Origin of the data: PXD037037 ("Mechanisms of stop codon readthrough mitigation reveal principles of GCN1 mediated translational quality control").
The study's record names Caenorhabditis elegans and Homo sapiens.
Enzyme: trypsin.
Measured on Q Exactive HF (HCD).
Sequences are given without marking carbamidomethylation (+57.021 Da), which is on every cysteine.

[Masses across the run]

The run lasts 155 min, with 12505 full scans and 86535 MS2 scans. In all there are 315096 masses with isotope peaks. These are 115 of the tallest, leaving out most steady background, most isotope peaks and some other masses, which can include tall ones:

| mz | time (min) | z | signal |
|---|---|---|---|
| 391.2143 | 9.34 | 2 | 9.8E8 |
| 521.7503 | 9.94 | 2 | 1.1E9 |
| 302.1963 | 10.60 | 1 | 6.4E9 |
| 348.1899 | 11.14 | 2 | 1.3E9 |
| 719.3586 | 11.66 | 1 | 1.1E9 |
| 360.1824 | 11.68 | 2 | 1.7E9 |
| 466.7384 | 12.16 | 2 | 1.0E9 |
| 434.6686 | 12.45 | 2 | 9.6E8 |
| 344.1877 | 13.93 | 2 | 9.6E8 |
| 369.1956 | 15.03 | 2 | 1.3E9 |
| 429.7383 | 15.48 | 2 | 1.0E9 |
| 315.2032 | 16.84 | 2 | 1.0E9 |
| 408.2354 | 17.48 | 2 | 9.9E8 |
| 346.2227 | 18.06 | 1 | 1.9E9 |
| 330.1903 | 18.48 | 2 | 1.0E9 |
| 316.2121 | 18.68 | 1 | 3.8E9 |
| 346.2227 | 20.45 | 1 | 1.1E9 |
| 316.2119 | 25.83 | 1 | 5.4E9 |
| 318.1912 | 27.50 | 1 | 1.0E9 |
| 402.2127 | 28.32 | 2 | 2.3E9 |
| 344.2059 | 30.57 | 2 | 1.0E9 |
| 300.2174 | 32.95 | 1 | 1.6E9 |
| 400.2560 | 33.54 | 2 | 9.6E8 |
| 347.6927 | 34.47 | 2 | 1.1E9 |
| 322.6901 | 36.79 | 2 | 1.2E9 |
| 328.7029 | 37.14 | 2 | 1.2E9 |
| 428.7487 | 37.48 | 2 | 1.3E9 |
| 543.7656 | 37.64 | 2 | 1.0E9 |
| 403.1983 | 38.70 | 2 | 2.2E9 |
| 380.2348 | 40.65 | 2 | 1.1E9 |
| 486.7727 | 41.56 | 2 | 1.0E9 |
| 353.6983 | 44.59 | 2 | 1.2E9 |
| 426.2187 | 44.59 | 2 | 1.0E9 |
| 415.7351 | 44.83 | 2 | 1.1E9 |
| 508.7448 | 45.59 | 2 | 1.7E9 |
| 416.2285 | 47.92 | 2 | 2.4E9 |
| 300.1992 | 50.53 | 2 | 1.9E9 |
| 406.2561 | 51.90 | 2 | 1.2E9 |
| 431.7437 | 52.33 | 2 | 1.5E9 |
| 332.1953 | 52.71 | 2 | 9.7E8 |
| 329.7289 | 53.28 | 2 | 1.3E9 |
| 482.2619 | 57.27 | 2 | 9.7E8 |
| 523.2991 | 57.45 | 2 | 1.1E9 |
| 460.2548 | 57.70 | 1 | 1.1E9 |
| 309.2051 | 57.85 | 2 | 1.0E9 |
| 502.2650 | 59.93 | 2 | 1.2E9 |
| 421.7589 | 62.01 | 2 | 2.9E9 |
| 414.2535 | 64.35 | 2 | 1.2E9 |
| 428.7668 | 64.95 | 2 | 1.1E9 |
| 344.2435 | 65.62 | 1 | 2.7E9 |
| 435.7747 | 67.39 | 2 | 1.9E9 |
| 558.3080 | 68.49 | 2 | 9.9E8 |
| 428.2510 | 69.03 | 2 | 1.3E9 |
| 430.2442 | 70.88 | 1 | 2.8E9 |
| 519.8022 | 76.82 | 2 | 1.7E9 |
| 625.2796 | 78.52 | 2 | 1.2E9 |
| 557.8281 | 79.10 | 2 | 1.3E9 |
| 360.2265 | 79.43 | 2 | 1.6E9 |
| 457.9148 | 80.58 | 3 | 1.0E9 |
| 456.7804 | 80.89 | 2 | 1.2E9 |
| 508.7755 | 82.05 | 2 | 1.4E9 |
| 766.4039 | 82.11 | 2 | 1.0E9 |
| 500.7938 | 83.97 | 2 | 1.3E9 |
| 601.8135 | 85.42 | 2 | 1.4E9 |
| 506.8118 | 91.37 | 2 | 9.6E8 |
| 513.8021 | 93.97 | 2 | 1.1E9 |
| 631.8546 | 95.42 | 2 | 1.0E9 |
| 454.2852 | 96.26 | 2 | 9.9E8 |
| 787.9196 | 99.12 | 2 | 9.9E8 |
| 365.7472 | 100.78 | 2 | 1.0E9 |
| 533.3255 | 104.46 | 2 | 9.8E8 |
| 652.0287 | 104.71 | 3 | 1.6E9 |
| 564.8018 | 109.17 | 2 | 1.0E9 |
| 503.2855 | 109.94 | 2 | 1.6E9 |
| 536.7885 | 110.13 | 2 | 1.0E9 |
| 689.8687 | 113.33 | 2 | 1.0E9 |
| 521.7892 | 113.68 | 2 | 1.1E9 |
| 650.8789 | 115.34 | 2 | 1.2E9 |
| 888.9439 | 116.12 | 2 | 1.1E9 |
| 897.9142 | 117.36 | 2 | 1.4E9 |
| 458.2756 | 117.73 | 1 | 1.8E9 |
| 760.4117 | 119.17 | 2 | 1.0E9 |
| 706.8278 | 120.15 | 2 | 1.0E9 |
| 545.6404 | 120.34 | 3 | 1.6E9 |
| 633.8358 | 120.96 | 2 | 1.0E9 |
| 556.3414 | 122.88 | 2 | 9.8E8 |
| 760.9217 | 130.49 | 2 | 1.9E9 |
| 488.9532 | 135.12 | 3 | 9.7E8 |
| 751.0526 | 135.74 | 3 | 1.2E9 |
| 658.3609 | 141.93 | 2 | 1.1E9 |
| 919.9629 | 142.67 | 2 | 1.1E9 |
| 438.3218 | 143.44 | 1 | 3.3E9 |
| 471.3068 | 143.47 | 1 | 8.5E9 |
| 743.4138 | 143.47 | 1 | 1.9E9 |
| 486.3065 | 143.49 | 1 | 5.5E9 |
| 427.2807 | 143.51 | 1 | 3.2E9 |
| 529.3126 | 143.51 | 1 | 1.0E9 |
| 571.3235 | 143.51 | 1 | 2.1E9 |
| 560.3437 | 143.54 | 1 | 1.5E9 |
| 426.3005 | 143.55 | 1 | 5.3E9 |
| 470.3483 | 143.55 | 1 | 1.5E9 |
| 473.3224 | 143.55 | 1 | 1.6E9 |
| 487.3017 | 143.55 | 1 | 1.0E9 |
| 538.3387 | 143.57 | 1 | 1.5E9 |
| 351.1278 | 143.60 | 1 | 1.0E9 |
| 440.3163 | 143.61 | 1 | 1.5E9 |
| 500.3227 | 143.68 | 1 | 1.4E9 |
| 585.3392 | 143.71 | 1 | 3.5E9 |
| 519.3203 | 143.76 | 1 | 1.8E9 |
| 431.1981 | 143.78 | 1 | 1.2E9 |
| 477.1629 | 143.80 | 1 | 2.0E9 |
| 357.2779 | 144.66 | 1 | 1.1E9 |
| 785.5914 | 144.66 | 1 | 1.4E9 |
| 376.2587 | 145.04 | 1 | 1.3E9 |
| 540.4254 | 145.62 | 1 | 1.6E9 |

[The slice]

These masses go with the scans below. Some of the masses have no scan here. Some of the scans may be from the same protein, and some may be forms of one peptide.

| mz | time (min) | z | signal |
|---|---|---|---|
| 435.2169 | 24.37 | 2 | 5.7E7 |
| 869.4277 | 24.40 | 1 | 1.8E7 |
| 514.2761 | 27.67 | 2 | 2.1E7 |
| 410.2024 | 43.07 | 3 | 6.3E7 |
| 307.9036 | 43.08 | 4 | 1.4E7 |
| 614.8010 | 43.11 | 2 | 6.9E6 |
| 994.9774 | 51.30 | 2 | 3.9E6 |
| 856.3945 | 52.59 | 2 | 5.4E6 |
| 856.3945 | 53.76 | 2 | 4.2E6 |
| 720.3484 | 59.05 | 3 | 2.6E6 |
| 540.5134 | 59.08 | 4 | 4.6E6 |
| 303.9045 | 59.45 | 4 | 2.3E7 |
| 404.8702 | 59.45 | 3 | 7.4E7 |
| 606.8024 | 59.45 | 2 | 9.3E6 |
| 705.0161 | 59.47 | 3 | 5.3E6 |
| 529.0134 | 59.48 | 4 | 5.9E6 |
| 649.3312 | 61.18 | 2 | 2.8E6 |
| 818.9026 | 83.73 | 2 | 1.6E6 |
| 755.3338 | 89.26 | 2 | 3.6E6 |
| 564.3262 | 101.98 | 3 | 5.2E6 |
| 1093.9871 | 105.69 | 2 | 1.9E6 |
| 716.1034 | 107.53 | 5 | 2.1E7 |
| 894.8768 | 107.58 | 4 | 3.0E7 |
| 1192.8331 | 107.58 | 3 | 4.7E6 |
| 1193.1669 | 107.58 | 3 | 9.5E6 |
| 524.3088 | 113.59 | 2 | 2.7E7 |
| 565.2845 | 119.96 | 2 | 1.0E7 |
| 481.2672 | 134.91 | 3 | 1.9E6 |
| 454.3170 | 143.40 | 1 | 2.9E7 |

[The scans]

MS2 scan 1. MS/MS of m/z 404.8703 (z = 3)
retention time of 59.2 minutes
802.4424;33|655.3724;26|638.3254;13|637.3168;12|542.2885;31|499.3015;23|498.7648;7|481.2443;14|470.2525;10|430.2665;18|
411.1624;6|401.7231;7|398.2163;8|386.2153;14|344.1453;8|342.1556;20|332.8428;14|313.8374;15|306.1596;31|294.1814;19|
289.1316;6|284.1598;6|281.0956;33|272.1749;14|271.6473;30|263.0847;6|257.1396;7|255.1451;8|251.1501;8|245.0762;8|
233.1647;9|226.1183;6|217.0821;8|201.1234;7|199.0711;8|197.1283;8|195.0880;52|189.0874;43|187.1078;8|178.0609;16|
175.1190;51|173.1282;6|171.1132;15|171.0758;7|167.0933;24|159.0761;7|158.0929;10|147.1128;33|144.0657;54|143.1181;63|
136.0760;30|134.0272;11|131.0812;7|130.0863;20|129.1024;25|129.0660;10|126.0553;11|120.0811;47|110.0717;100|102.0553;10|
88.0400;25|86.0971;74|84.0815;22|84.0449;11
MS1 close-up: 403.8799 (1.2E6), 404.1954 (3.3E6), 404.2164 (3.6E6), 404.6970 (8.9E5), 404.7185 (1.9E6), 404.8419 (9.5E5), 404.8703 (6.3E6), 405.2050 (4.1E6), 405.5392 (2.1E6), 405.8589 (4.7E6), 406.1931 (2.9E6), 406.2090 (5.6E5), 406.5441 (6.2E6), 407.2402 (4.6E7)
Call: DTGHFLHVMR (0.99)
Source protein: NADH dehydrogenase [ubiquinone] 1 alpha subcomplex subunit 10, mitochondrial (nuo-4, Q21233)
Ion assignments: 110.0717: imm. H, 86.0971: imm. L/I, 195.0880: GH internal, 175.1190: y1, 120.0811: imm. F, 189.0874: a2, 802.4424: y6, 542.2885: y4, 306.1596: y2, 271.6473: y4^2, 655.3724: y5, 88.0400: a1, 167.0933: GH-CO internal, 342.1556: GHF internal, 313.8374: y7^3, 332.8428: y8^3, 470.2525: y7^2, 158.0929: y1-NH3, 199.0711: b2-H2O, 398.2163: HFL internal, 217.0821: b2, 251.1501: LH internal, 159.0761: TG internal, 401.7231: y6^2, 131.0812: TG-CO internal, 498.7648: y8^2, 411.1624: b4, 289.1316: y2-NH3

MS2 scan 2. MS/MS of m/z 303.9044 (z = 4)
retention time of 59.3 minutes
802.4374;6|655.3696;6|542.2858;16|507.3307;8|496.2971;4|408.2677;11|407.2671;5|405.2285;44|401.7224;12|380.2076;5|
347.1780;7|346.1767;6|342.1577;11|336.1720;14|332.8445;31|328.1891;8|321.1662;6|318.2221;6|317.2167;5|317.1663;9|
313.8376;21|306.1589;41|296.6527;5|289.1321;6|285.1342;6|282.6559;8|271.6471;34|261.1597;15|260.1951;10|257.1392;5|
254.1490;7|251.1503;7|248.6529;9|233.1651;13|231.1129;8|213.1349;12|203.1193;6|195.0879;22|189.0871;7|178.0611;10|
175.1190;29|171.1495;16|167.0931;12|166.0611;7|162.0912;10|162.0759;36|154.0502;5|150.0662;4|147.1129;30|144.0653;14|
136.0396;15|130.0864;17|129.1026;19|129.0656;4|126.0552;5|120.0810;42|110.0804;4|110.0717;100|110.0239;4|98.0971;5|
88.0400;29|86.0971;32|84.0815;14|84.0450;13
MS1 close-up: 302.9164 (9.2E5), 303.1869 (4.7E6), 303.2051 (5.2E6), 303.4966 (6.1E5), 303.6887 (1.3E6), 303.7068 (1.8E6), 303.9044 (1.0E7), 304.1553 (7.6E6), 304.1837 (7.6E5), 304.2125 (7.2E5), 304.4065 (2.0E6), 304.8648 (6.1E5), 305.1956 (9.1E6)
Same neutral mass as scan 1, in a different charge state and at about the same time. Shared peaks include that scan's y2, y4, y4^2, y5, y6, y6^2, y7^3 and y8^3.
Call: DTGHFLHVMR (0.99)
Source protein: NADH dehydrogenase [ubiquinone] 1 alpha subcomplex subunit 10, mitochondrial (nuo-4, Q21233)
Ion assignments: 110.0717: imm. H, 405.2285: y3, 120.0810: imm. F, 306.1589: y2, 271.6471: y4^2, 86.0971: imm. L/I, 332.8445: y8^3, 175.1190: y1, 88.0400: a1, 195.0879: GH internal, 313.8376: y7^3, 542.2858: y4, 261.1597: FL internal, 233.1651: FL-CO internal, 401.7224: y6^2, 167.0931: GH-CO internal, 342.1577: GHF internal, 328.1891: y5^2, 251.1503: LH internal, 189.0871: a2, 203.1193: y3^2, 289.1321: y2-NH3, 285.1342: HF internal, 802.4374: y6, 655.3696: y5, 257.1392: HF-CO internal

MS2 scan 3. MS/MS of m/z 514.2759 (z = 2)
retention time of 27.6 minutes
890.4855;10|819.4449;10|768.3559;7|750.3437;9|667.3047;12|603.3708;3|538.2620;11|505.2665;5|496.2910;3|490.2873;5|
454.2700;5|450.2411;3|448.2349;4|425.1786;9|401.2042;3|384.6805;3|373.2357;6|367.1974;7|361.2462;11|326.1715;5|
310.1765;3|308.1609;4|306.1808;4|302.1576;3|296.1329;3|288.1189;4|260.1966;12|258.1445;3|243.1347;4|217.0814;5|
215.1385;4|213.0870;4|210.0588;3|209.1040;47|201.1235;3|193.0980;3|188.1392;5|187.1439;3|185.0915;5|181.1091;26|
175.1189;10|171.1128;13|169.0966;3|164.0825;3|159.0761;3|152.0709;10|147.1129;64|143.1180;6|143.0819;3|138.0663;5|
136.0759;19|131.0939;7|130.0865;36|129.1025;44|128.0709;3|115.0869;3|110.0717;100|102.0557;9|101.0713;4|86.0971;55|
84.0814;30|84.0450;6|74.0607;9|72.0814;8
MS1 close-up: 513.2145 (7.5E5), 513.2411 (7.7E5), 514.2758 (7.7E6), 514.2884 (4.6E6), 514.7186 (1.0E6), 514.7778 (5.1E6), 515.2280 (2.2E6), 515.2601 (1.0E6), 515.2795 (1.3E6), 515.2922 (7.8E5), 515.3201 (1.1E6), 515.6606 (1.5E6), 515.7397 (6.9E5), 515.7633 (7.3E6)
Call: HASEIETLK (0.99)
Source protein: Amino acid transporter (aat-9, Q9NA91)
Ion assignments: 110.0717: imm. H, 147.1129: y1, 86.0971: imm. L/I, 209.1040: b2, 129.1025: y1-H2O, 130.0865: y1-NH3, 84.0814: imm. K-NH3, 181.1091: a2, 260.1966: y2, 667.3047: b6, 361.2462: y3, 538.2620: b5, 819.4449: y7, 890.4855: y8, 102.0557: imm. E, 74.0607: imm. T, 750.3437: b7-H2O, 425.1786: b4, 768.3559: b7, 84.0450: imm. E-H2O, 217.0814: SE internal, 505.2665: precursor-H2O^2, 490.2873: y4, 243.1347: EI internal, 215.1385: TL internal, 288.1189: ASE internal, 296.1329: b3, 159.0761: AS internal, 603.3708: y5, 187.1439: TL-CO internal, 401.2042: ASEI internal, 384.6805: b7^2

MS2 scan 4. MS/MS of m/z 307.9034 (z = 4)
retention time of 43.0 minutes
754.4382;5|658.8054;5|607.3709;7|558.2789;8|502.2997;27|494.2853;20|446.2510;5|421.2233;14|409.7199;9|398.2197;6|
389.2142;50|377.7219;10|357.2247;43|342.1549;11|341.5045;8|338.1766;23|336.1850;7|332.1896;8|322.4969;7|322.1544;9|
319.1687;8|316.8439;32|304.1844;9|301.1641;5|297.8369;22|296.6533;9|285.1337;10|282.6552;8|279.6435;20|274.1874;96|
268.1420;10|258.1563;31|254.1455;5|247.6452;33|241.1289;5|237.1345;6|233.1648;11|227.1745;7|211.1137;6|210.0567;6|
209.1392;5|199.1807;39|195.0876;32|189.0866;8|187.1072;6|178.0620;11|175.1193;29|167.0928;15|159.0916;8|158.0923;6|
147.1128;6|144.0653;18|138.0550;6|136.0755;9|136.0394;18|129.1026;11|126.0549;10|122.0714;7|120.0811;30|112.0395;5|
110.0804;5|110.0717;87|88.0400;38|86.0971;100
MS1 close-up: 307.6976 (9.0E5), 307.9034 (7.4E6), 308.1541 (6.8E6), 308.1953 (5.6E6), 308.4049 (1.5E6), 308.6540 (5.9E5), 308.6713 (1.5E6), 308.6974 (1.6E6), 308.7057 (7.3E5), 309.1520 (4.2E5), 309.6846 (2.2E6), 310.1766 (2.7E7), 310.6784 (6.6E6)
Against scan 1, the neutral mass is about 16.00 Da heavier. The peaks in common include that scan's y1. Shifted by that mass, divided by the ion's charge: that scan's y2 to 322.1544, y4 to 558.2789, y4^2 to 279.6435, y6^2 to 409.7199, y7^3 to 319.1687.
Call: DTGHFLHVM[Oxidation]R (0.99)
Source protein: NADH dehydrogenase [ubiquinone] 1 alpha subcomplex subunit 10, mitochondrial (nuo-4, Q21233)
Ion assignments: 86.0971: imm. L/I, 110.0717: imm. H, 357.2247: y3-CH4SO, 88.0400: a1, 247.6452: y4-CH4SO^2, 258.1563: y2-CH4SO, 120.0811: imm. F, 175.1193: y1, 338.1766: y8^3, 279.6435: y4^2, 494.2853: y4-CH4SO, 421.2233: y3, 342.1549: GHF internal, 377.7219: y6-CH4SO^2, 322.1544: y2, 304.1844: y5-CH4SO^2, 409.7199: y6^2, 189.0866: a2, 319.1687: y7^3, 558.2789: y4, 336.1850: y5^2, 607.3709: y5-CH4SO, 211.1137: y3^2, 158.0923: y1-NH3, 398.2197: HFL internal, 754.4382: y6-CH4SO

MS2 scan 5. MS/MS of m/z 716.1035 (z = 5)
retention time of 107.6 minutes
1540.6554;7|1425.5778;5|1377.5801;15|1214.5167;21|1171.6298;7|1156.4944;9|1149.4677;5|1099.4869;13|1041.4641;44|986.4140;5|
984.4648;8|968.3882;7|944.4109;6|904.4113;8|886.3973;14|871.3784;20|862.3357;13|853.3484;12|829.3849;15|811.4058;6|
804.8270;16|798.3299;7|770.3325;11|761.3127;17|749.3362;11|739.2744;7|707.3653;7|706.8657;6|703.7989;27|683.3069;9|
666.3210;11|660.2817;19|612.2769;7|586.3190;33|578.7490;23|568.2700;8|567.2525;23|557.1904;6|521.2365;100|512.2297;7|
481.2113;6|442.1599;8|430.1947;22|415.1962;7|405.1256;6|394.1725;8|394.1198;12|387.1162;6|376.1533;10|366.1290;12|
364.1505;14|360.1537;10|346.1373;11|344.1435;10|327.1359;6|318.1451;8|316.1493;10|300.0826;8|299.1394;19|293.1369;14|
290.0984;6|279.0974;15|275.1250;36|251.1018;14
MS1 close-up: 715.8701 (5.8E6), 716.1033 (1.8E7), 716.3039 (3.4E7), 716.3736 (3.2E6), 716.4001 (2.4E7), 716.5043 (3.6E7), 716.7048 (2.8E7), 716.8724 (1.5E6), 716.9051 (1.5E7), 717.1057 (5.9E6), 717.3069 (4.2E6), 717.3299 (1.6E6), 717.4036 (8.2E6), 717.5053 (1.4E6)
Call: EAYYDDLTSHETSLDLDSDSYDPDYVHHHH (0.99)
Source protein: NADH dehydrogenase [ubiquinone] 1 alpha subcomplex subunit 10, mitochondrial (nuo-4, Q21233)
Ion assignments: 521.2365: y8^2, 1041.4641: y8, 275.1250: y2-H2O, 703.7989: y11^2, 578.7490: y9^2, 567.2525: y4, 430.1947: y3, 299.1394: YY-CO internal, 660.2817: y10^2, 761.3127: y12^2, 804.8270: y13^2, 829.3849: y6, 279.0974: YD internal, 364.1505: b3, 251.1018: SY internal, 293.1369: y2, 862.3357: y14^2, 366.1290: DSY internal, 666.3210: y5, 346.1373: b3-H2O, 749.3362: PDYVHH internal, 344.1435: DDL internal, 316.1493: SLD internal, 376.1533: YDP internal, 1156.4944: y9, 442.1599: YYD internal, 512.2297: y8-H2O^2, 612.2769: PDYVH internal, 415.1962: y6^2, 290.0984: SDS internal, 557.1904: YYDD internal, 405.1256: DSDS internal, 944.4109: y7, 327.1359: YY internal, 1425.5778: b12

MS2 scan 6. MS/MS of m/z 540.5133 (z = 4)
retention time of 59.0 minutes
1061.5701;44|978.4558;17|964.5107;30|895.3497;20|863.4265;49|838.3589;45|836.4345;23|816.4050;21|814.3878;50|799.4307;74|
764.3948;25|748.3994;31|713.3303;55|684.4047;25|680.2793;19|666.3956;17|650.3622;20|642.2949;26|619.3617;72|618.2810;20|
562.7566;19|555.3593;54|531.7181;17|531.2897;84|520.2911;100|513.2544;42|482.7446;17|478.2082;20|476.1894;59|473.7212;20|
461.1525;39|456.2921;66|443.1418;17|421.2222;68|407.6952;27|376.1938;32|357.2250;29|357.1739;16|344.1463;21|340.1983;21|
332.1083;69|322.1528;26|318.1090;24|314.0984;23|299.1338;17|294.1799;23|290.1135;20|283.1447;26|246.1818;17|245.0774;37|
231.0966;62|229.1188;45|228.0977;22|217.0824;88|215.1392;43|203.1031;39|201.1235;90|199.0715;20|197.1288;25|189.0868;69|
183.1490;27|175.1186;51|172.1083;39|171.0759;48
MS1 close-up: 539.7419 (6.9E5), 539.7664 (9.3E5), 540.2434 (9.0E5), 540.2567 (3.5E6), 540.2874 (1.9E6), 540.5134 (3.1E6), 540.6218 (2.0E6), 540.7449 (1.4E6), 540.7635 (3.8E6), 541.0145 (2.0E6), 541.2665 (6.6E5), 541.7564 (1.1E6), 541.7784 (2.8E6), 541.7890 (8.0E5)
Call: APIRPDQEQFYTAEHSNR (0.90)
Source protein: Uncharacterized protein (CELE_R07E5.7, Q21821)
Ion assignments: 713.3303: y6, 175.1186: y1, 814.3878: y7, 513.2544: y4, 376.1938: y3, 407.6952: y7^2, 642.2949: y5, 618.2810: y10-NH3^2, 650.3622: b6, 562.7566: y9^2, 357.1739: y6^2

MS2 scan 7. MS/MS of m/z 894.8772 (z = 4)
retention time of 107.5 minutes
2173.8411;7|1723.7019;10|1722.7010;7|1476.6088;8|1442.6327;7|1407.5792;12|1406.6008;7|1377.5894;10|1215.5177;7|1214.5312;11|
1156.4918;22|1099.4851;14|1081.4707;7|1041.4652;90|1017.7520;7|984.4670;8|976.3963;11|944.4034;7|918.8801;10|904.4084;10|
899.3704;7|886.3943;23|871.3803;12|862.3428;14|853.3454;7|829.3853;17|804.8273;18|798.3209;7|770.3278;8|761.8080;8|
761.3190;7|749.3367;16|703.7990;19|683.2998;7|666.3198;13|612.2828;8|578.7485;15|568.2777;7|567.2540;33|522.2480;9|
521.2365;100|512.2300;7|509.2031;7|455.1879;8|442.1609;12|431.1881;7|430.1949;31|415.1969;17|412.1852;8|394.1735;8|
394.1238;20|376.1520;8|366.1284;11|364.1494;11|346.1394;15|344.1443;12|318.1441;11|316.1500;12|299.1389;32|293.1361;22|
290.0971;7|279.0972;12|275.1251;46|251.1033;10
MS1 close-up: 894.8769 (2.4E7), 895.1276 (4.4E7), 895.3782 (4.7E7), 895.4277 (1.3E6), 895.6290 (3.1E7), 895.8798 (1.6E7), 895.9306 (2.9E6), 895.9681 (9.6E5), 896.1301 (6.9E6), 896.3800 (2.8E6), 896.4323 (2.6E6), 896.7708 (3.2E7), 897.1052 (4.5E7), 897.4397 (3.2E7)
Same neutral mass as scan 5, in a different charge state and at about the same time. Recurring here: that scan's y6^2, y8, y8^2, y9, y9^2, y11^2, y13^2 and y14^2.
Call: EAYYDDLTSHETSLDLDSDSYDPDYVHHHH (0.99)
Source protein: NADH dehydrogenase [ubiquinone] 1 alpha subcomplex subunit 10, mitochondrial (nuo-4, Q21233)
Ion assignments: 521.2365: y8^2, 1041.4652: y8, 275.1251: y2-H2O, 567.2540: y4, 430.1949: y3, 1156.4918: y9, 293.1361: y2, 394.1238: YDD internal, 703.7990: y11^2, 804.8273: y13^2, 829.3853: y6, 415.1969: y6^2, 749.3367: PDYVHH internal, 346.1394: b3-H2O, 578.7485: y9^2, 862.3428: y14^2, 666.3198: y5, 316.1500: SLD internal, 1407.5792: b12-H2O, 344.1443: DDL internal, 279.0972: YD internal, 442.1609: YYD internal, 364.1494: b3, 366.1284: DSY internal, 976.3963: y16^2, 1723.7019: b15-H2O 13C, 251.1033: SY internal, 918.8801: y15^2, 376.1520: YDP internal, 455.1879: TSHE internal, 412.1852: y3-H2O, 290.0971: SDS internal, 1722.7010: b15-H2O, 1406.6008: y11, 512.2300: y8-H2O^2, 509.2031: b4-H2O

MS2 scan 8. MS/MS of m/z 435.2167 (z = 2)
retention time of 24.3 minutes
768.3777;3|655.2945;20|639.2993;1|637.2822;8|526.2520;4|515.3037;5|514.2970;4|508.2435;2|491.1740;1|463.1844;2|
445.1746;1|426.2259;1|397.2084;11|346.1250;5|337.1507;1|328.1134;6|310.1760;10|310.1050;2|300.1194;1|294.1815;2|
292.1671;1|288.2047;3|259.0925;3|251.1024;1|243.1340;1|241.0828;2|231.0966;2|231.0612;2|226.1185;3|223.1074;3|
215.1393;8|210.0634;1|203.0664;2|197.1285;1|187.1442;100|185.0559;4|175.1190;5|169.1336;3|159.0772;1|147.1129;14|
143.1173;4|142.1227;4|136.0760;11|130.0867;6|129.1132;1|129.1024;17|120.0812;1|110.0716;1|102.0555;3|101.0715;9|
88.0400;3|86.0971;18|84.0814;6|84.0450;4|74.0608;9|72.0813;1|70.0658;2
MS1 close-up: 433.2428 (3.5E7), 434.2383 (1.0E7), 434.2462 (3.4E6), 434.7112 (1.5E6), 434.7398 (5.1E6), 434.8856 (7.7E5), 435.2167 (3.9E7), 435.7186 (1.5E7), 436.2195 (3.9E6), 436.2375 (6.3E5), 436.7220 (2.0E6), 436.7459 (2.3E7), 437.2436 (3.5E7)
Call: TIEESYK (0.99)
Source protein: NADH dehydrogenase [ubiquinone] 1 alpha subcomplex subunit 10, mitochondrial (nuo-4, Q21233)
Ion assignments: 187.1442: a2, 655.2945: y5, 86.0971: imm. L/I, 129.1024: y1-H2O, 147.1129: y1, 397.2084: y3, 136.0760: imm. Y, 310.1760: y2, 74.0608: a1, 215.1393: b2, 637.2822: y5-H2O, 84.0814: imm. K-NH3, 328.1134: EES-H2O internal, 130.0867: y1-NH3, 346.1250: EES internal, 84.0450: imm. E-H2O, 526.2520: y4, 223.1074: SY-CO internal, 259.0925: EE internal, 102.0555: imm. E, 768.3777: y6, 508.2435: y4-H2O, 231.0966: EE-CO internal, 241.0828: EE-H2O internal, 243.1340: IE internal, 197.1285: b2-H2O, 251.1024: SY internal, 292.1671: y2-H2O

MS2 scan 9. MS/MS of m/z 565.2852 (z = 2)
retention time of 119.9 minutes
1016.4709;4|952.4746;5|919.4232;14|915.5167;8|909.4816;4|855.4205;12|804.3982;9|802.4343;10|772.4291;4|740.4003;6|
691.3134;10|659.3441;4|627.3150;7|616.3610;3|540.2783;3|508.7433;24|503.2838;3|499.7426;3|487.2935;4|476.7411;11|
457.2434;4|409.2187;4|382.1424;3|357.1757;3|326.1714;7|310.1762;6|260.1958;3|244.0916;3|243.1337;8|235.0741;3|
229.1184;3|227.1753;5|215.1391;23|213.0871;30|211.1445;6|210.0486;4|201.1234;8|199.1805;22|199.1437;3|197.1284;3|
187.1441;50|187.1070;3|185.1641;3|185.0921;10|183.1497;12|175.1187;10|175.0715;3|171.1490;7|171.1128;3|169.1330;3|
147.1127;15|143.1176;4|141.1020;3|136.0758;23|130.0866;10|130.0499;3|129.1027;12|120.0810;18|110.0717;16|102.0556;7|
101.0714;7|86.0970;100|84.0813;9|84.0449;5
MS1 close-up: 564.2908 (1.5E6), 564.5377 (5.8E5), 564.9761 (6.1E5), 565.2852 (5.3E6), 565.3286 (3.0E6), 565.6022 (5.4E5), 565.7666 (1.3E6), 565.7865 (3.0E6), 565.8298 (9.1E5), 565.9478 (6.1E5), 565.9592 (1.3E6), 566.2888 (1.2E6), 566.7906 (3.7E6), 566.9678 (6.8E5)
Call: LPDISM[Oxidation]FYK (0.99)
Source protein: NADH dehydrogenase [ubiquinone] 1 alpha subcomplex subunit 10, mitochondrial (nuo-4, Q21233)
Ion assignments: 86.0970: imm. L/I, 213.0871: PD internal, 508.7433: y8^2, 136.0758: imm. Y, 120.0810: imm. F, 147.1127: y1, 919.4232: y7, 129.1027: y1-H2O, 855.4205: y7-CH4SO, 183.1497: a2, 476.7411: y8-CH4SO^2, 691.3134: y5, 130.0866: y1-NH3, 185.0921: PD-CO internal, 84.0813: imm. K-NH3, 804.3982: y6, 201.1234: IS internal, 627.3150: y5-CH4SO, 326.1714: b3, 310.1762: y2, 740.4003: y6-CH4SO, 211.1445: b2, 952.4746: y8-CH4SO, 457.2434: y3, 1016.4709: y8, 235.0741: SM[Oxidation] internal, 229.1184: DI internal, 382.1424: SM[Oxidation]F internal, 540.2783: y4-CH4SO

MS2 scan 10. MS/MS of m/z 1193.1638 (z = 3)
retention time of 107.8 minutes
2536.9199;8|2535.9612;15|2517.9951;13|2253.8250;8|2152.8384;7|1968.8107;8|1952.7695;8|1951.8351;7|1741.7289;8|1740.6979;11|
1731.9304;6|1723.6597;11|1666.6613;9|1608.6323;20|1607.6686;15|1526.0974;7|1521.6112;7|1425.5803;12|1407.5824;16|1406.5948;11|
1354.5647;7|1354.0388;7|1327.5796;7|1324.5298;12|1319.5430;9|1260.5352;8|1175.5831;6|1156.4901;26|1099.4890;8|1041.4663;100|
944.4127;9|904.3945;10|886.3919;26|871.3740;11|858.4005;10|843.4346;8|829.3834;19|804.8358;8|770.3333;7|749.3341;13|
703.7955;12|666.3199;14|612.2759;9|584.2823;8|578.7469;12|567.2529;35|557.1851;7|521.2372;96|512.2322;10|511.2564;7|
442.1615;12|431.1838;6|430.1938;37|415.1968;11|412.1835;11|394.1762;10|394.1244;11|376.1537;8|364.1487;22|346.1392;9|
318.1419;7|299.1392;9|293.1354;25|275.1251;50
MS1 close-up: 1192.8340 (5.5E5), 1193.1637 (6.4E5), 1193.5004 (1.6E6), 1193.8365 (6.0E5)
Call: EAYYDDLTSHETSLDLDSDSYDPDYVHHHH picked at isotope +1 (0.99)
Source protein: NADH dehydrogenase [ubiquinone] 1 alpha subcomplex subunit 10, mitochondrial (nuo-4, Q21233)
Ion assignments: 1041.4663: y8, 521.2372: y8^2, 275.1251: y2-H2O, 430.1938: y3, 567.2529: y4, 1156.4901: y9, 293.1354: y2, 364.1487: b3, 1608.6323: y13, 829.3834: y6, 1407.5824: b12-H2O, 1607.6686: b14-H2O, 666.3199: y5, 749.3341: PDYVHH internal, 2517.9951: b22-H2O, 1425.5803: b12, 703.7955: y11^2, 442.1615: YYD internal, 578.7469: y9^2, 1324.5298: b11, 394.1244: YDD internal, 415.1968: y6^2, 1723.6597: y14, 1406.5948: y11, 1740.6979: b15, 412.1835: y3-H2O, 512.2322: y8-H2O^2, 1319.5430: y10, 612.2759: PDYVH internal, 346.1392: b3-H2O, 944.4127: y7, 804.8358: y13^2, 1968.8107: b17, 557.1851: YYDD internal, 1521.6112: y12

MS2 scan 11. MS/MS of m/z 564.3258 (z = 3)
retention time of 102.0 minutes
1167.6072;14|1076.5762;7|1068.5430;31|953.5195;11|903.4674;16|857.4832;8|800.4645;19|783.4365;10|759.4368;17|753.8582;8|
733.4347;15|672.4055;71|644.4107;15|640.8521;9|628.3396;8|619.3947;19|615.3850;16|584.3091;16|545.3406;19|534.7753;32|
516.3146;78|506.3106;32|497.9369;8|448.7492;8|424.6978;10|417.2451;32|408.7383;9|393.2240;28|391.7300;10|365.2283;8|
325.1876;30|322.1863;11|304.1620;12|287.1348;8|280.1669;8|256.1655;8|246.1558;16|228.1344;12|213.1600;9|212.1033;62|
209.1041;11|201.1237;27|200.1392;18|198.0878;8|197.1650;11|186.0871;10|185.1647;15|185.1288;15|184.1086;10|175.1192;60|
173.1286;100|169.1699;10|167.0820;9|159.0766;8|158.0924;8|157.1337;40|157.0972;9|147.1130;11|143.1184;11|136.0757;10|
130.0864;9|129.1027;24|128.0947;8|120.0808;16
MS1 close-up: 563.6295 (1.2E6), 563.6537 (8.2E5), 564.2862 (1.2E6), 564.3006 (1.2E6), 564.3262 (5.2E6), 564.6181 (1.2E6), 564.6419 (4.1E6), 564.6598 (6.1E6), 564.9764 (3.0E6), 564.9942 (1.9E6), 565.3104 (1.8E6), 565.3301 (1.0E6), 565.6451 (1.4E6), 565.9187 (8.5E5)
Call: ALAHILNTGQGVVLER (0.99)
Source protein: NADH dehydrogenase [ubiquinone] 1 alpha subcomplex subunit 10, mitochondrial (nuo-4, Q21233)
Ion assignments: 516.3146: y4, 672.4055: y6, 175.1192: y1, 157.1337: a2, 417.2451: y3, 506.3106: b5, 393.2240: b4, 129.1027: GV-CO internal, 800.4645: y7, 619.3947: b6, 200.1392: LN-CO internal, 615.3850: y5, 185.1647: VL-CO internal, 733.4347: b7, 185.1288: b2, 304.1620: y2, 228.1344: LN internal, 209.1041: AH internal, 322.1863: LAH internal, 391.7300: y7-H2O^2, 783.4365: y7-NH3, 186.0871: GQ internal, 157.0972: GV internal, 213.1600: VL internal, 408.7383: b8-H2O^2, 287.1348: y2-NH3, 256.1655: b3, 857.4832: y8, 158.0924: y1-NH3, 159.0766: TG internal, 365.2283: a4, 1076.5762: b11

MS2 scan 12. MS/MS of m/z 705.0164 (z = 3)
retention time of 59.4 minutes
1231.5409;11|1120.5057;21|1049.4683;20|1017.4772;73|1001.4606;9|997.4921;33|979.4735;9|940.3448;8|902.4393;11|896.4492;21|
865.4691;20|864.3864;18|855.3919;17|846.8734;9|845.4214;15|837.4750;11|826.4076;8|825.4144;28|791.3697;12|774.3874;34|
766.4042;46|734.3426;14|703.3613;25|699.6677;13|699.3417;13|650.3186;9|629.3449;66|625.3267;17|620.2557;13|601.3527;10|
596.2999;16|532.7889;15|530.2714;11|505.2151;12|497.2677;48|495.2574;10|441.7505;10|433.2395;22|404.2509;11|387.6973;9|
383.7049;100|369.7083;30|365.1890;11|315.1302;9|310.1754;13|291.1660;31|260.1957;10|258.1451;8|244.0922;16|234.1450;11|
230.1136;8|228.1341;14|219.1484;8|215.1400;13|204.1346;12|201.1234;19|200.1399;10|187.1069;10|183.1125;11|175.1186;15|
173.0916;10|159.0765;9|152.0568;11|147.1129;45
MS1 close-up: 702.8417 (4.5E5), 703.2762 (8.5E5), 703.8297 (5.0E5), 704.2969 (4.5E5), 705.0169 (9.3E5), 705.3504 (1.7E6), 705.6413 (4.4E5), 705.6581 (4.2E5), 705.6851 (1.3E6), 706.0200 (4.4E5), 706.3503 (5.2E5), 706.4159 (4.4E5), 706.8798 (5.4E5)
Call: FVRDANAAGDVTATQTNAYK (0.99)
Source protein: LAMP family protein lmp-1 (lmp-1, Q11117)
Ion assignments: 1017.4772: b10, 147.1129: y1, 774.3874: b7, 997.4921: y9, 825.4144: y7, 703.3613: b6, 896.4492: y8, 596.2999: y5, 244.0922: AGD internal, 845.4214: b8, 699.3417: precursor-NH3^3, 310.1754: y2, 902.4393: b9, 495.2574: y4, 315.1302: AAGD internal, 387.6973: b7^2, 979.4735: y9-H2O, 219.1484: a2

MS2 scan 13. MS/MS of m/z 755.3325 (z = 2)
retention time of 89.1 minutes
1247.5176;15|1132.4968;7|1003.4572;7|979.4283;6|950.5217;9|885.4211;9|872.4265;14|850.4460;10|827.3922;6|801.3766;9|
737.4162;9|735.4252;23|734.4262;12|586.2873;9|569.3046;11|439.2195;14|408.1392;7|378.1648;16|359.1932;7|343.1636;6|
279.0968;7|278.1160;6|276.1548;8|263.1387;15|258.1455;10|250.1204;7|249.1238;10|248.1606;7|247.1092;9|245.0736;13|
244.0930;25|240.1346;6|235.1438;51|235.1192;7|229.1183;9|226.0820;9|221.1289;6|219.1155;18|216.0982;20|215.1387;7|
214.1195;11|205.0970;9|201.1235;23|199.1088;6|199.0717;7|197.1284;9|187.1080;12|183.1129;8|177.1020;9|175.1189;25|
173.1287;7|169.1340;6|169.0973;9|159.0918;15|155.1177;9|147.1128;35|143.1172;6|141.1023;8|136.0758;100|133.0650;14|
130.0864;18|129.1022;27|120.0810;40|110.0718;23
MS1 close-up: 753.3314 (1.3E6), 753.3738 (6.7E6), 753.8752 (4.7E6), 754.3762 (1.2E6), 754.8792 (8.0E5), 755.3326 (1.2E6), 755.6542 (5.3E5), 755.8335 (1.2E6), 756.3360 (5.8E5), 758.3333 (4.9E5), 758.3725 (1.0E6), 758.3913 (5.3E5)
Call: VYDEMANTFYEK (0.99)
Source protein: TPR_REGION domain-containing protein (ddl-3, Q9XW00)
Ion assignments: 136.0758: imm. Y, 235.1438: a2, 120.0810: imm. F, 147.1128: y1, 129.1022: y1-H2O, 216.0982: NT internal, 130.0864: y1-NH3, 378.1648: b3, 263.1387: b2, 1247.5176: y10, 439.2195: y3, 258.1455: y2-H2O, 249.1238: TF internal, 586.2873: y4, 801.3766: y6, 276.1548: y2, 279.0968: YD internal, 1003.4572: y8, 1132.4968: y9, 408.1392: YDE internal, 221.1289: TF-CO internal

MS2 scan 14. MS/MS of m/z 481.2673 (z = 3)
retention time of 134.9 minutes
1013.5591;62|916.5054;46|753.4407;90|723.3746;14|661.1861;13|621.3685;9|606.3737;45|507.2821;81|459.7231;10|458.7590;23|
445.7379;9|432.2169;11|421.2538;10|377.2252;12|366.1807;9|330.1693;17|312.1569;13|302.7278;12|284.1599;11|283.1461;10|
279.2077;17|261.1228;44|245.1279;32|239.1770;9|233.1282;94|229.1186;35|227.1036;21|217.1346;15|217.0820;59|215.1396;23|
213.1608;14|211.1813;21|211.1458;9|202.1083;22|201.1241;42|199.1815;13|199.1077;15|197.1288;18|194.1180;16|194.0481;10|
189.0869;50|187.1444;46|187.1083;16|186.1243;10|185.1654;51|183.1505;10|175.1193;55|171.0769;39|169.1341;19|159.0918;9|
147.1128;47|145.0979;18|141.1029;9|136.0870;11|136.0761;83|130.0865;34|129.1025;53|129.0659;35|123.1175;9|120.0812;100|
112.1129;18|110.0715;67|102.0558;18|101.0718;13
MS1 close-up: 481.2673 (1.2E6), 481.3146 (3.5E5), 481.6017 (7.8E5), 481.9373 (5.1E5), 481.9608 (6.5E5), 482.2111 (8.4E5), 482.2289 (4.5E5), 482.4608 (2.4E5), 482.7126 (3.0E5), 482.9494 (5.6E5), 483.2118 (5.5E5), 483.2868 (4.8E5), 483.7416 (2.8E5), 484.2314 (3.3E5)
Call: TDLVPYFGKFVR (0.99)
Source protein: LAMP family protein lmp-1 (lmp-1, Q11117)
Ion assignments: 120.0812: imm. F, 233.1282: PY-CO internal, 753.4407: y6, 136.0761: imm. Y, 507.2821: y8^2, 1013.5591: y8, 217.0820: b2, 175.1193: y1, 185.1654: LV-CO internal, 189.0869: a2, 916.5054: y7, 606.3737: y5, 261.1228: PY internal, 201.1241: DL-CO internal, 229.1186: DL internal, 458.7590: y7^2, 169.1341: VP-CO internal, 197.1288: VP internal, 330.1693: b3, 213.1608: LV internal, 312.1569: b3-H2O, 377.2252: y6^2, 421.2538: y3, 186.1243: GK internal

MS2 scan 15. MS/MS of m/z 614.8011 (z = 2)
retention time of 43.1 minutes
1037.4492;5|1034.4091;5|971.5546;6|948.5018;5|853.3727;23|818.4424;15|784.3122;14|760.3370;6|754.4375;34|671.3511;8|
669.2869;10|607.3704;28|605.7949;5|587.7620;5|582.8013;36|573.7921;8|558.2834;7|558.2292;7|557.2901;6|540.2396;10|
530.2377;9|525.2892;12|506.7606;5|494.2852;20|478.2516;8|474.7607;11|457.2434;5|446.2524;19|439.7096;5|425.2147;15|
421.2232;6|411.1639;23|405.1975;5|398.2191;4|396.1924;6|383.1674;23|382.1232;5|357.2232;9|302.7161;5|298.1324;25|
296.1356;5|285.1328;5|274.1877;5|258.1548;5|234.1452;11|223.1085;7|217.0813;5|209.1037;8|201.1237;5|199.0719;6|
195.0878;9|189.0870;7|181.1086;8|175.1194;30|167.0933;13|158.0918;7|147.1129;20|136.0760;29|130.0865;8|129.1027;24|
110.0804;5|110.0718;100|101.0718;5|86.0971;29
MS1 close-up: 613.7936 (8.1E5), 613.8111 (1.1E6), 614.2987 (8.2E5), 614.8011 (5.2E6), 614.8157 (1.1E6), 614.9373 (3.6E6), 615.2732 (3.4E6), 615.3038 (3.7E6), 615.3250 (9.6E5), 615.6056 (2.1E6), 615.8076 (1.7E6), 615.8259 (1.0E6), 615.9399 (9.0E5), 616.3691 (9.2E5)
The same neutral mass as scan 4, at another charge and at about the same time. The peaks in common include that scan's y1, y3 and y4.
Call: DTGHFLHVM[Oxidation]R (0.99)
Source protein: NADH dehydrogenase [ubiquinone] 1 alpha subcomplex subunit 10, mitochondrial (nuo-4, Q21233)
Ion assignments: 110.0718: imm. H, 582.8013: precursor-CH4SO^2, 754.4375: y6-CH4SO, 175.1194: y1, 86.0971: imm. L/I, 607.3704: y5-CH4SO, 411.1639: b4, 383.1674: a4, 494.2852: y4-CH4SO, 446.2524: y7-CH4SO^2, 818.4424: y6, 525.2892: y9-CH4SO^2, 474.7607: y8-CH4SO^2, 530.2377: a5, 357.2232: y3-CH4SO, 478.2516: y7^2, 558.2834: y4, 189.0870: a2, 558.2292: b5, 158.0918: y1-NH3, 421.2232: y3, 199.0719: b2-H2O, 557.2901: y9^2, 506.7606: y8^2, 217.0813: b2, 296.1356: TGH internal, 605.7949: precursor-H2O^2, 258.1548: y2-CH4SO, 398.2191: HFL internal
Likely co-fragmented peptide: HADRDITSYDEDSYR [z=3] - 209.1037: b2, 425.2147: y3, 540.2396: y4, 669.2869: y5, 784.3122: y6, 1034.4091: y8

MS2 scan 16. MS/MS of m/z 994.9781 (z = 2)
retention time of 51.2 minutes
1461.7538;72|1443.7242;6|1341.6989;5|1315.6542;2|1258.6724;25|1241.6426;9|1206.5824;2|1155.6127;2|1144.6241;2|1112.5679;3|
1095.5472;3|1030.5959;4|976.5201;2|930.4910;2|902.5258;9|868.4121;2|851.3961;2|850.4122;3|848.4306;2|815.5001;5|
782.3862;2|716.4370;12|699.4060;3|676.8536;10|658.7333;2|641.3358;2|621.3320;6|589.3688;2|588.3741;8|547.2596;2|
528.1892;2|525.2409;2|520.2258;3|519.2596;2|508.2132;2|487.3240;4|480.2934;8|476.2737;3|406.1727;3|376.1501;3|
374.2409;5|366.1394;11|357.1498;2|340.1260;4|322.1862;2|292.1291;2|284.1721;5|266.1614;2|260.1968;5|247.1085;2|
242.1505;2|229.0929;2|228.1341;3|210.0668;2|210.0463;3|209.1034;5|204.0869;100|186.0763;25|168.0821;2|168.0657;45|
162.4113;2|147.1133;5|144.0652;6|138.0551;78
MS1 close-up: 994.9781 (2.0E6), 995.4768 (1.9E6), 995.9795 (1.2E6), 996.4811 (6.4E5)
Call: NN[Glycan:HexNAc2Hex2]QSVQTLNIK (0.90)
Source protein: LAMP family protein lmp-1 (lmp-1, Q11117)
Ion assignments: 204.0869: HexNAc oxonium, 138.0551: HexNAc fragment oxonium, 1461.7538: Y1, 168.0657: HexNAc-2H2O oxonium, 186.0763: HexNAc-H2O oxonium, 1258.6724: Y0, 716.4370: y6, 366.1394: HexHexNAc oxonium, 902.5258: y8, 588.3741: y5, 144.0652: HexNAc fragment oxonium, 147.1133: y1, 260.1968: y2, 374.2409: y3, 815.5001: y7, 487.3240: y4, 1030.5959: y9, 340.1260: b3-NH3, 228.1341: VQ internal, 1095.5472: b10-NH3, 1112.5679: b10, 699.4060: y6-NH3, 868.4121: b8-NH3, 528.1892: Hex2HexNAc oxonium, 1144.6241: y10, 357.1498: b3, 525.2409: b5-H2O, 229.0929: b2

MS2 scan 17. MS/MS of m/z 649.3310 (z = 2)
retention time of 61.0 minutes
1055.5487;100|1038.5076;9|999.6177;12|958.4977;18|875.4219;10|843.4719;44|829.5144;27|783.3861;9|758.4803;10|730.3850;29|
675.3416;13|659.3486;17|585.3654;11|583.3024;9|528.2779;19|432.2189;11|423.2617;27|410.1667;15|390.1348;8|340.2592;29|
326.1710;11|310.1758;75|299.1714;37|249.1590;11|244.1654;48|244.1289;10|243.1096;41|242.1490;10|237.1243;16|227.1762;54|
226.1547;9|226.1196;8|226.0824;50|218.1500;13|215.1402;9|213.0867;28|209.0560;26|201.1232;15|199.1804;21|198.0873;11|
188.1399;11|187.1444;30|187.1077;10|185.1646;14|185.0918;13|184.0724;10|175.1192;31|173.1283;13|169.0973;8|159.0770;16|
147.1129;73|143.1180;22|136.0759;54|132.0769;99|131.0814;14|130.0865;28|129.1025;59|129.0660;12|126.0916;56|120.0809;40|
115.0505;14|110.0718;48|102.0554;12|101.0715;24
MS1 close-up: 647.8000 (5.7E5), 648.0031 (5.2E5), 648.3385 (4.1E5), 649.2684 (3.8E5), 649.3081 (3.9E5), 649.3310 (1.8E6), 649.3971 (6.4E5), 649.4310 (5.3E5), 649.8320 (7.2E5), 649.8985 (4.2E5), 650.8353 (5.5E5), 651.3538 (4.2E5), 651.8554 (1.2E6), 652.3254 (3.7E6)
Call: NQPDLANIREQ (0.99)
Source protein: Uncharacterized protein F08B12.4 (F08B12.4, Q19191)
Ion assignments: 1055.5487: y9, 226.0824: b2-NH3, 843.4719: y7, 243.1096: b2, 299.1714: LAN internal, 730.3850: y6, 101.0715: imm. Q, 528.2779: y9^2, 958.4977: y8, 659.3486: y5, 102.0554: imm. E, 129.0660: y1-H2O, 432.2189: y3, 326.1710: PDL internal, 583.3024: y10-H2O^2

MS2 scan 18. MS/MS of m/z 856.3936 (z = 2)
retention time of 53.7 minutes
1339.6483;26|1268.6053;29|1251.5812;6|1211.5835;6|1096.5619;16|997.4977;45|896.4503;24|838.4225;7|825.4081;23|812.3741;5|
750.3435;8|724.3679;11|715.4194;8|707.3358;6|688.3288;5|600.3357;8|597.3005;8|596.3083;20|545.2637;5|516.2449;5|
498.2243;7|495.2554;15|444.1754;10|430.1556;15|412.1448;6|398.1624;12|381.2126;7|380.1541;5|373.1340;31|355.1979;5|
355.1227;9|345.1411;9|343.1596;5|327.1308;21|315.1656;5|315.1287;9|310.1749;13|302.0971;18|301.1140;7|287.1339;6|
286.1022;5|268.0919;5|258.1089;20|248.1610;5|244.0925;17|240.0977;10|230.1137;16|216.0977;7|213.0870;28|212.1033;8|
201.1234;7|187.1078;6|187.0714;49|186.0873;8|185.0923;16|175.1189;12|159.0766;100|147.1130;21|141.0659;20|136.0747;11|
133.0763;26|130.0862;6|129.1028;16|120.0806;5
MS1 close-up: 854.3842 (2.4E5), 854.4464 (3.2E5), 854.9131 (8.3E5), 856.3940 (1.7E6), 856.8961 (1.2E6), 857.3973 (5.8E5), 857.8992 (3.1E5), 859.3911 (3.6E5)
Compared with scan 12, this peptide measures about 401.25 Da lighter. The peaks in common include scan 12's y1, y2, y4, y5, y7, y8 and y9. Shifted by that mass: that scan's b7 to 373.1340 (b4 here), b8 to 444.1754 (b5 here).
Call: DAN[Deamidated]AAGDVTATQTNAYK (0.98)
Source protein: LAMP family protein lmp-1 (lmp-1, Q11117)
Ion assignments: 159.0766: a2, 187.0714: b2, 997.4977: y9, 373.1340: b4, 1268.6053: y12, 1339.6483: y13, 896.4503: y8, 825.4081: y7, 147.1130: y1, 596.3083: y5, 258.1089: AN[Deamidated]A internal, 302.0971: b3, 244.0925: AGD internal, 129.1028: y1-H2O, 230.1137: TQ internal, 1096.5619: y10, 495.2554: y4, 310.1749: y2, 136.0747: imm. Y, 724.3679: y6, 444.1754: b5, 315.1287: N[Deamidated]AAG internal, 345.1411: a4, 355.1227: b4-H2O, 212.1033: TQ-H2O internal, 186.0873: NA internal, 597.3005: y11-H2O^2, 201.1234: VT internal, 381.2126: y3, 216.0977: TN internal, 287.1339: TNA internal, 130.0862: y1-NH3, 1211.5835: y11, 707.3358: y6-NH3, 1251.5812: y12-NH3, 343.1596: AGDV internal

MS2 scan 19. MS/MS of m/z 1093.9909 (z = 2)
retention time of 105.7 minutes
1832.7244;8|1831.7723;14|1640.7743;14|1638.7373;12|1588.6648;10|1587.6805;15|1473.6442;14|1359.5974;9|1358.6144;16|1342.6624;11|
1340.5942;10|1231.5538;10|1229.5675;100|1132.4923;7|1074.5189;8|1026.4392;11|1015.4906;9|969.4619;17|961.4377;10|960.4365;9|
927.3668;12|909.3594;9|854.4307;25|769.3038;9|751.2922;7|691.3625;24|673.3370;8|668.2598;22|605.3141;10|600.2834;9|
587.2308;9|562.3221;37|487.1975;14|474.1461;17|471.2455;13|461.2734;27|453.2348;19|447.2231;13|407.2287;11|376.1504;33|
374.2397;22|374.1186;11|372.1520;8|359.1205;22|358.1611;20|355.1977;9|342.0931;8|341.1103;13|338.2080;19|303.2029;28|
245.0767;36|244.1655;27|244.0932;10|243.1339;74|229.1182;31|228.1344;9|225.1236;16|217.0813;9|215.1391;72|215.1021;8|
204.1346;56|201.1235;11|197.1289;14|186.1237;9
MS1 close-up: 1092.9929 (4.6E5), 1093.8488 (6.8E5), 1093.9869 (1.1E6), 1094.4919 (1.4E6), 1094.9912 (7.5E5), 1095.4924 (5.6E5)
Call: ELLDENDEPYDYETSAVGK (0.99)
Source protein: Neprilysin-2 (nep-2, O44857)
Ion assignments: 1229.5675: y11, 243.1339: b2, 215.1391: a2, 204.1346: y2, 562.3221: y6, 245.0767: DE internal, 376.1504: PYD internal, 229.1182: LD internal, 303.2029: y3, 461.2734: y5, 854.4307: y8, 691.3625: y7, 359.1205: DEN internal, 374.2397: y4, 668.2598: PYDYE internal, 358.1611: LDE internal, 453.2348: b4-H2O, 338.2080: b3-H2O, 969.4619: y9, 474.1461: DEND internal, 225.1236: b2-H2O, 1358.6144: y12, 1587.6805: y14, 1831.7723: y16, 1473.6442: y13, 341.1103: DEN-H2O internal, 471.2455: b4, 201.1235: LD-CO internal, 244.0932: EN internal, 1340.5942: y12-H2O, 769.3038: PYDYET internal, 186.1237: y2-H2O, 217.0813: DE-CO internal, 228.1344: AVG internal, 600.2834: b5

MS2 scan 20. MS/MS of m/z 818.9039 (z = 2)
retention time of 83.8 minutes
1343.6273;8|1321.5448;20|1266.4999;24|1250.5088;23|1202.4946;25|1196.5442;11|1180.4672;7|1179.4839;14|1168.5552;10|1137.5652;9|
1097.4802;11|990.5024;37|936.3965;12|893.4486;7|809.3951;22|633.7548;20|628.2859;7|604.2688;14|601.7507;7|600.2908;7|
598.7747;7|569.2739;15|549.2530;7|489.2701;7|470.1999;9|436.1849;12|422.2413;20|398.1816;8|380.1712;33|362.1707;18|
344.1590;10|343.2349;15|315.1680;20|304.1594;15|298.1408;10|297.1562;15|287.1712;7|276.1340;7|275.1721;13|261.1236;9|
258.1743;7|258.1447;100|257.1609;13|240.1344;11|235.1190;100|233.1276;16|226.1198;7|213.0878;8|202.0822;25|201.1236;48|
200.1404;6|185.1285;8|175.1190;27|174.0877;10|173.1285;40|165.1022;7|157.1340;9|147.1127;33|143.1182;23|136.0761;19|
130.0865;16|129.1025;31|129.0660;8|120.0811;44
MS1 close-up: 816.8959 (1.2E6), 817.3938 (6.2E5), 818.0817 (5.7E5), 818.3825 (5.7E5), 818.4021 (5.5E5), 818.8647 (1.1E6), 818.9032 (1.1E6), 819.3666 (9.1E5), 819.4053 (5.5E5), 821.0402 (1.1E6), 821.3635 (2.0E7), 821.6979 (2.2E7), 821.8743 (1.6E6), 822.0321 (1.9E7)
Call: HPYTFPGGSGNVFQK picked at isotope +1 (0.99)
Source protein: Polypeptide N-acetylgalactosaminyltransferase 4 (gly-4, Q8I136)
Ion assignments: 235.1190: b2, 258.1447: y2-NH3, 120.0811: imm. F, 990.5024: y10, 380.1712: b3-H2O, 147.1127: y1, 129.1025: y1-H2O, 202.0822: GGS internal, 809.3951: precursor-H2O^2, 422.2413: y3, 136.0761: imm. Y, 362.1707: PYT internal, 130.0865: y1-NH3, 233.1276: PY-CO internal, 275.1721: y2, 257.1609: y2-H2O, 1097.4802: b11-H2O, 1196.5442: b12-H2O, 344.1590: PYT-H2O internal, 470.1999: PGGSGN internal, 261.1236: PY internal, 1137.5652: y11, 398.1816: b3, 1343.6273: b13-H2O, 598.7747: b12-H2O^2, 628.2859: b5-H2O, 276.1340: FQ internal, 893.4486: y9

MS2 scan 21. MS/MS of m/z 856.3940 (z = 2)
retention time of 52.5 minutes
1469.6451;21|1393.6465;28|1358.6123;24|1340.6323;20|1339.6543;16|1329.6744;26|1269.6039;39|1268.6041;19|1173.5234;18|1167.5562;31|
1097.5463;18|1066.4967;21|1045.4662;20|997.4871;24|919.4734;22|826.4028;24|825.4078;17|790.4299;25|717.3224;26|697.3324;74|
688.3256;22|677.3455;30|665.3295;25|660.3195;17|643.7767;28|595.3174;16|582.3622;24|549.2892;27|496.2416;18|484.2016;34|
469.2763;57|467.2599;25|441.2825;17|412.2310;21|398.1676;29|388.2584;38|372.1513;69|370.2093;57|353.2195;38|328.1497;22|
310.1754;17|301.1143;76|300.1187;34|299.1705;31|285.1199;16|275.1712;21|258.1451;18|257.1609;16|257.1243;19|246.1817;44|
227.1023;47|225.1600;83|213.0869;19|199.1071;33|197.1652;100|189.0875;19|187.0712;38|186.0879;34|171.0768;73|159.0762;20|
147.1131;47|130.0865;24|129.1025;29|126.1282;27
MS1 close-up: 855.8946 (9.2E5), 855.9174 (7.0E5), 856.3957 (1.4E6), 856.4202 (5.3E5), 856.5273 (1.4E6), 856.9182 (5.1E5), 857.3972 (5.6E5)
The same precursor as scan 18. A modification may sit on another residue here, which would move the fragments between the two sites. The peaks in common include that scan's b2, y1 and y2.
Call: DANAAGDVTATQTN[Deamidated]AYK (0.80); alternatively another sequence or form (0.20)
Source protein: LAMP family protein lmp-1 (lmp-1, Q11117), if the peptide is right
Ion assignments: 301.1143: b3, 697.3324: y14-H2O^2, 372.1513: b4, 147.1131: y1, 1269.6039: y12, 187.0712: b2, 129.1025: y1-H2O, 1393.6465: y14-H2O, 826.4028: y7, 130.0865: y1-NH3, 1340.6323: y13, 159.0762: a2, 257.1243: ANA internal, 1097.5463: y10, 496.2416: y4, 310.1754: y2
Likely co-fragmented peptide: STEPETM[Oxidation]EIQTSDVK [z=2] - 189.0875: b2, 246.1817: y2, 549.2892: y5, 677.3455: y6, 790.4299: y7, 919.4734: y8, 1167.5562: y10

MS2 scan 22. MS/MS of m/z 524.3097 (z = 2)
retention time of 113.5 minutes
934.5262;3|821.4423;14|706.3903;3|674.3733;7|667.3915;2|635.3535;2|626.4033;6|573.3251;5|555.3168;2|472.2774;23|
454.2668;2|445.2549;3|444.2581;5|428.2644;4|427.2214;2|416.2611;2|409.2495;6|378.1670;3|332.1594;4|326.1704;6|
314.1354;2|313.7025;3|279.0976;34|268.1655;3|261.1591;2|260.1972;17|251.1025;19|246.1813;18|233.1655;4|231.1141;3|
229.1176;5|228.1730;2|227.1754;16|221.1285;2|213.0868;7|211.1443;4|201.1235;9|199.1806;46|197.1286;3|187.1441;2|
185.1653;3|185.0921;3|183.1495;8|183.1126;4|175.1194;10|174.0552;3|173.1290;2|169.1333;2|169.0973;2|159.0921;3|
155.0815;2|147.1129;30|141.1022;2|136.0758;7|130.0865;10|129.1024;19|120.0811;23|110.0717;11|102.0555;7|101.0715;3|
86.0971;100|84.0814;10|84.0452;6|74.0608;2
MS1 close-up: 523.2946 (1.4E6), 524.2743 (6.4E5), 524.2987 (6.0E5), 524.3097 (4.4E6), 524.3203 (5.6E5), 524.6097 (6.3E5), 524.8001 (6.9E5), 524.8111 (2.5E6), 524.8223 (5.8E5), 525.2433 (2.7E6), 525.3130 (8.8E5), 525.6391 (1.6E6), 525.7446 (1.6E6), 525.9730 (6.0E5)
Call: ILFTTPDLK (0.99)
Source protein: Amino acid transporter (aat-9, Q9NA91)
Ion assignments: 86.0971: imm. L/I, 199.1806: a2, 147.1129: y1, 472.2774: y4, 120.0811: imm. F, 129.1024: y1-H2O, 260.1972: y2, 227.1754: b2, 821.4423: y7, 130.0865: y1-NH3, 84.0814: imm. K-NH3, 201.1235: DL-CO internal, 213.0868: PD internal, 674.3733: y6, 326.1704: PDL internal, 573.3251: y5, 229.1176: DL internal, 233.1655: LF-CO internal, 934.5262: y8, 185.0921: PD-CO internal, 314.1354: TPD internal, 74.0608: imm. T, 261.1591: LF internal, 427.2214: TPDL internal, 454.2668: y4-H2O, 555.3168: y5-H2O

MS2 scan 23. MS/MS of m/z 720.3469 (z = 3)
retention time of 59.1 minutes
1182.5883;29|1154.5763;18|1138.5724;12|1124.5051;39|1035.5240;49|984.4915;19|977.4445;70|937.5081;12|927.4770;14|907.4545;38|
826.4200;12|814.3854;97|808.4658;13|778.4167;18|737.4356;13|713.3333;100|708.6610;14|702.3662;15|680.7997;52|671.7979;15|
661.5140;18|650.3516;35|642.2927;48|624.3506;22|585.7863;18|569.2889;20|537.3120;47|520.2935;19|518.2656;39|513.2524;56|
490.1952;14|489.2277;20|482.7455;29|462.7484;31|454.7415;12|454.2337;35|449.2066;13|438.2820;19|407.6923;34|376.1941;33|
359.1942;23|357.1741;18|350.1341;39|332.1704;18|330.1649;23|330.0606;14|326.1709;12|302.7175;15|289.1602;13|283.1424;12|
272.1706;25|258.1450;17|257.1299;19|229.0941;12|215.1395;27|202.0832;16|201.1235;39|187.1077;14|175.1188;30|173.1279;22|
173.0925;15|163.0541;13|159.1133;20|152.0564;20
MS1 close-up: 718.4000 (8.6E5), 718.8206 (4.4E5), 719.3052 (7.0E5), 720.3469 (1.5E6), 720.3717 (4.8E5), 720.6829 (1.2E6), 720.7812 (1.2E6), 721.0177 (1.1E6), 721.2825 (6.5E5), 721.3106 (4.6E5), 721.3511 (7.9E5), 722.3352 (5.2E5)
The same neutral mass as scan 6, in a different charge state and at about the same time. The peaks in common include that scan's y1, y3, y4, y5, y6, y6^2, y7 and y7^2.
Call: APIRPDQEQFYTAEHSNR (0.99)
Source protein: Uncharacterized protein (CELE_R07E5.7, Q21821)
Ion assignments: 713.3333: y6, 814.3854: y7, 977.4445: y8, 513.2524: y4, 1035.5240: b9, 642.2927: y5, 1124.5051: y9, 518.2656: b9^2, 907.4545: b8, 454.2337: b8^2, 650.3516: b6, 407.6923: y7^2, 376.1941: y3, 175.1188: y1, 1182.5883: b10, 489.2277: y8^2, 257.1299: y4^2, 438.2820: b4, 778.4167: b7, 357.1741: y6^2, 202.0832: SN internal, 173.0925: TA internal, 289.1602: y2

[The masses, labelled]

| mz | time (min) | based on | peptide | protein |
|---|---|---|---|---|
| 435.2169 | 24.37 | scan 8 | TIEESYK | nuo-4 |
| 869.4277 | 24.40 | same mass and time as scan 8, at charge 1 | TIEESYK | nuo-4 |
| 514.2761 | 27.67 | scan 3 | HASEIETLK | aat-9 |
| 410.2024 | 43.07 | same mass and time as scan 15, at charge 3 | DTGHFLHVM[Oxidation]R | nuo-4 |
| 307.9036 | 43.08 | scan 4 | DTGHFLHVM[Oxidation]R | nuo-4 |
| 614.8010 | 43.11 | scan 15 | DTGHFLHVM[Oxidation]R | nuo-4 |
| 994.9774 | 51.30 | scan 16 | NN[Glycan:HexNAc2Hex2]QSVQTLNIK | lmp-1 |
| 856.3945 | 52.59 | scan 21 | DANAAGDVTATQTN[Deamidated]AYK (uncertain) | lmp-1, if the peptide is right |
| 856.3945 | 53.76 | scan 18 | DAN[Deamidated]AAGDVTATQTNAYK | lmp-1 |
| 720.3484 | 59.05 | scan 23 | APIRPDQEQFYTAEHSNR | Uncharacterized protein (Q21821) |
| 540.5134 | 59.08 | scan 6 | APIRPDQEQFYTAEHSNR | Uncharacterized protein (Q21821) |
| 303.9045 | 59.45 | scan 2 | DTGHFLHVMR | nuo-4 |
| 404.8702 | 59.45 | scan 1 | DTGHFLHVMR | nuo-4 |
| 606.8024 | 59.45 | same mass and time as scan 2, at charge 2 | DTGHFLHVMR | nuo-4 |
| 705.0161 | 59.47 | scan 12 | FVRDANAAGDVTATQTNAYK | lmp-1 |
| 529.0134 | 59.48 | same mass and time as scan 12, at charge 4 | FVRDANAAGDVTATQTNAYK | lmp-1 |
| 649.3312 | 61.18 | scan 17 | NQPDLANIREQ | F08B12.4 |
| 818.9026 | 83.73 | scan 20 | HPYTFPGGSGNVFQK picked at isotope +1 | gly-4 |
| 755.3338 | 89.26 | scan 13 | VYDEMANTFYEK | ddl-3 |
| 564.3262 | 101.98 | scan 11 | ALAHILNTGQGVVLER | nuo-4 |
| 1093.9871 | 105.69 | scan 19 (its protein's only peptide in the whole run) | ELLDENDEPYDYETSAVGK | nep-2 (rests on one peptide) |
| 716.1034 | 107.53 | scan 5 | EAYYDDLTSHETSLDLDSDSYDPDYVHHHH | nuo-4 |
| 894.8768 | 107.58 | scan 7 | EAYYDDLTSHETSLDLDSDSYDPDYVHHHH | nuo-4 |
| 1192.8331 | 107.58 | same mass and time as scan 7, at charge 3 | EAYYDDLTSHETSLDLDSDSYDPDYVHHHH | nuo-4 |
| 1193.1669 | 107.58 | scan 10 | EAYYDDLTSHETSLDLDSDSYDPDYVHHHH picked at isotope +1 | nuo-4 |
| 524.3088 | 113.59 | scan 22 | ILFTTPDLK | aat-9 |
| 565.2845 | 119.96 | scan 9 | LPDISM[Oxidation]FYK | nuo-4 |
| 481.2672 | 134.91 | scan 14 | TDLVPYFGKFVR | lmp-1 |
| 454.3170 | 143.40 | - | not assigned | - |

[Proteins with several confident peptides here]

- Scans 1, 2, 4, 5, 7, 8, 9, 10, 11 and 15: 5 peptides of NADH dehydrogenase [ubiquinone] 1 alpha subcomplex subunit 10, mitochondrial (nuo-4, Q21233). These scans cover residues 131-139, 164-179, 256-262, 355-364 and 407-436 of its 436 residues.
- Scans 3 and 22: 2 peptides of Amino acid transporter (aat-9, Q9NA91). These scans cover residues 476-493 of its 541 residues.
- Scans 12, 14, 16 and 18: 4 peptides of LAMP family protein lmp-1 (lmp-1, Q11117). These scans cover residues 74-84 and 124-152 of its 237 residues. Scan 21 may belong here too.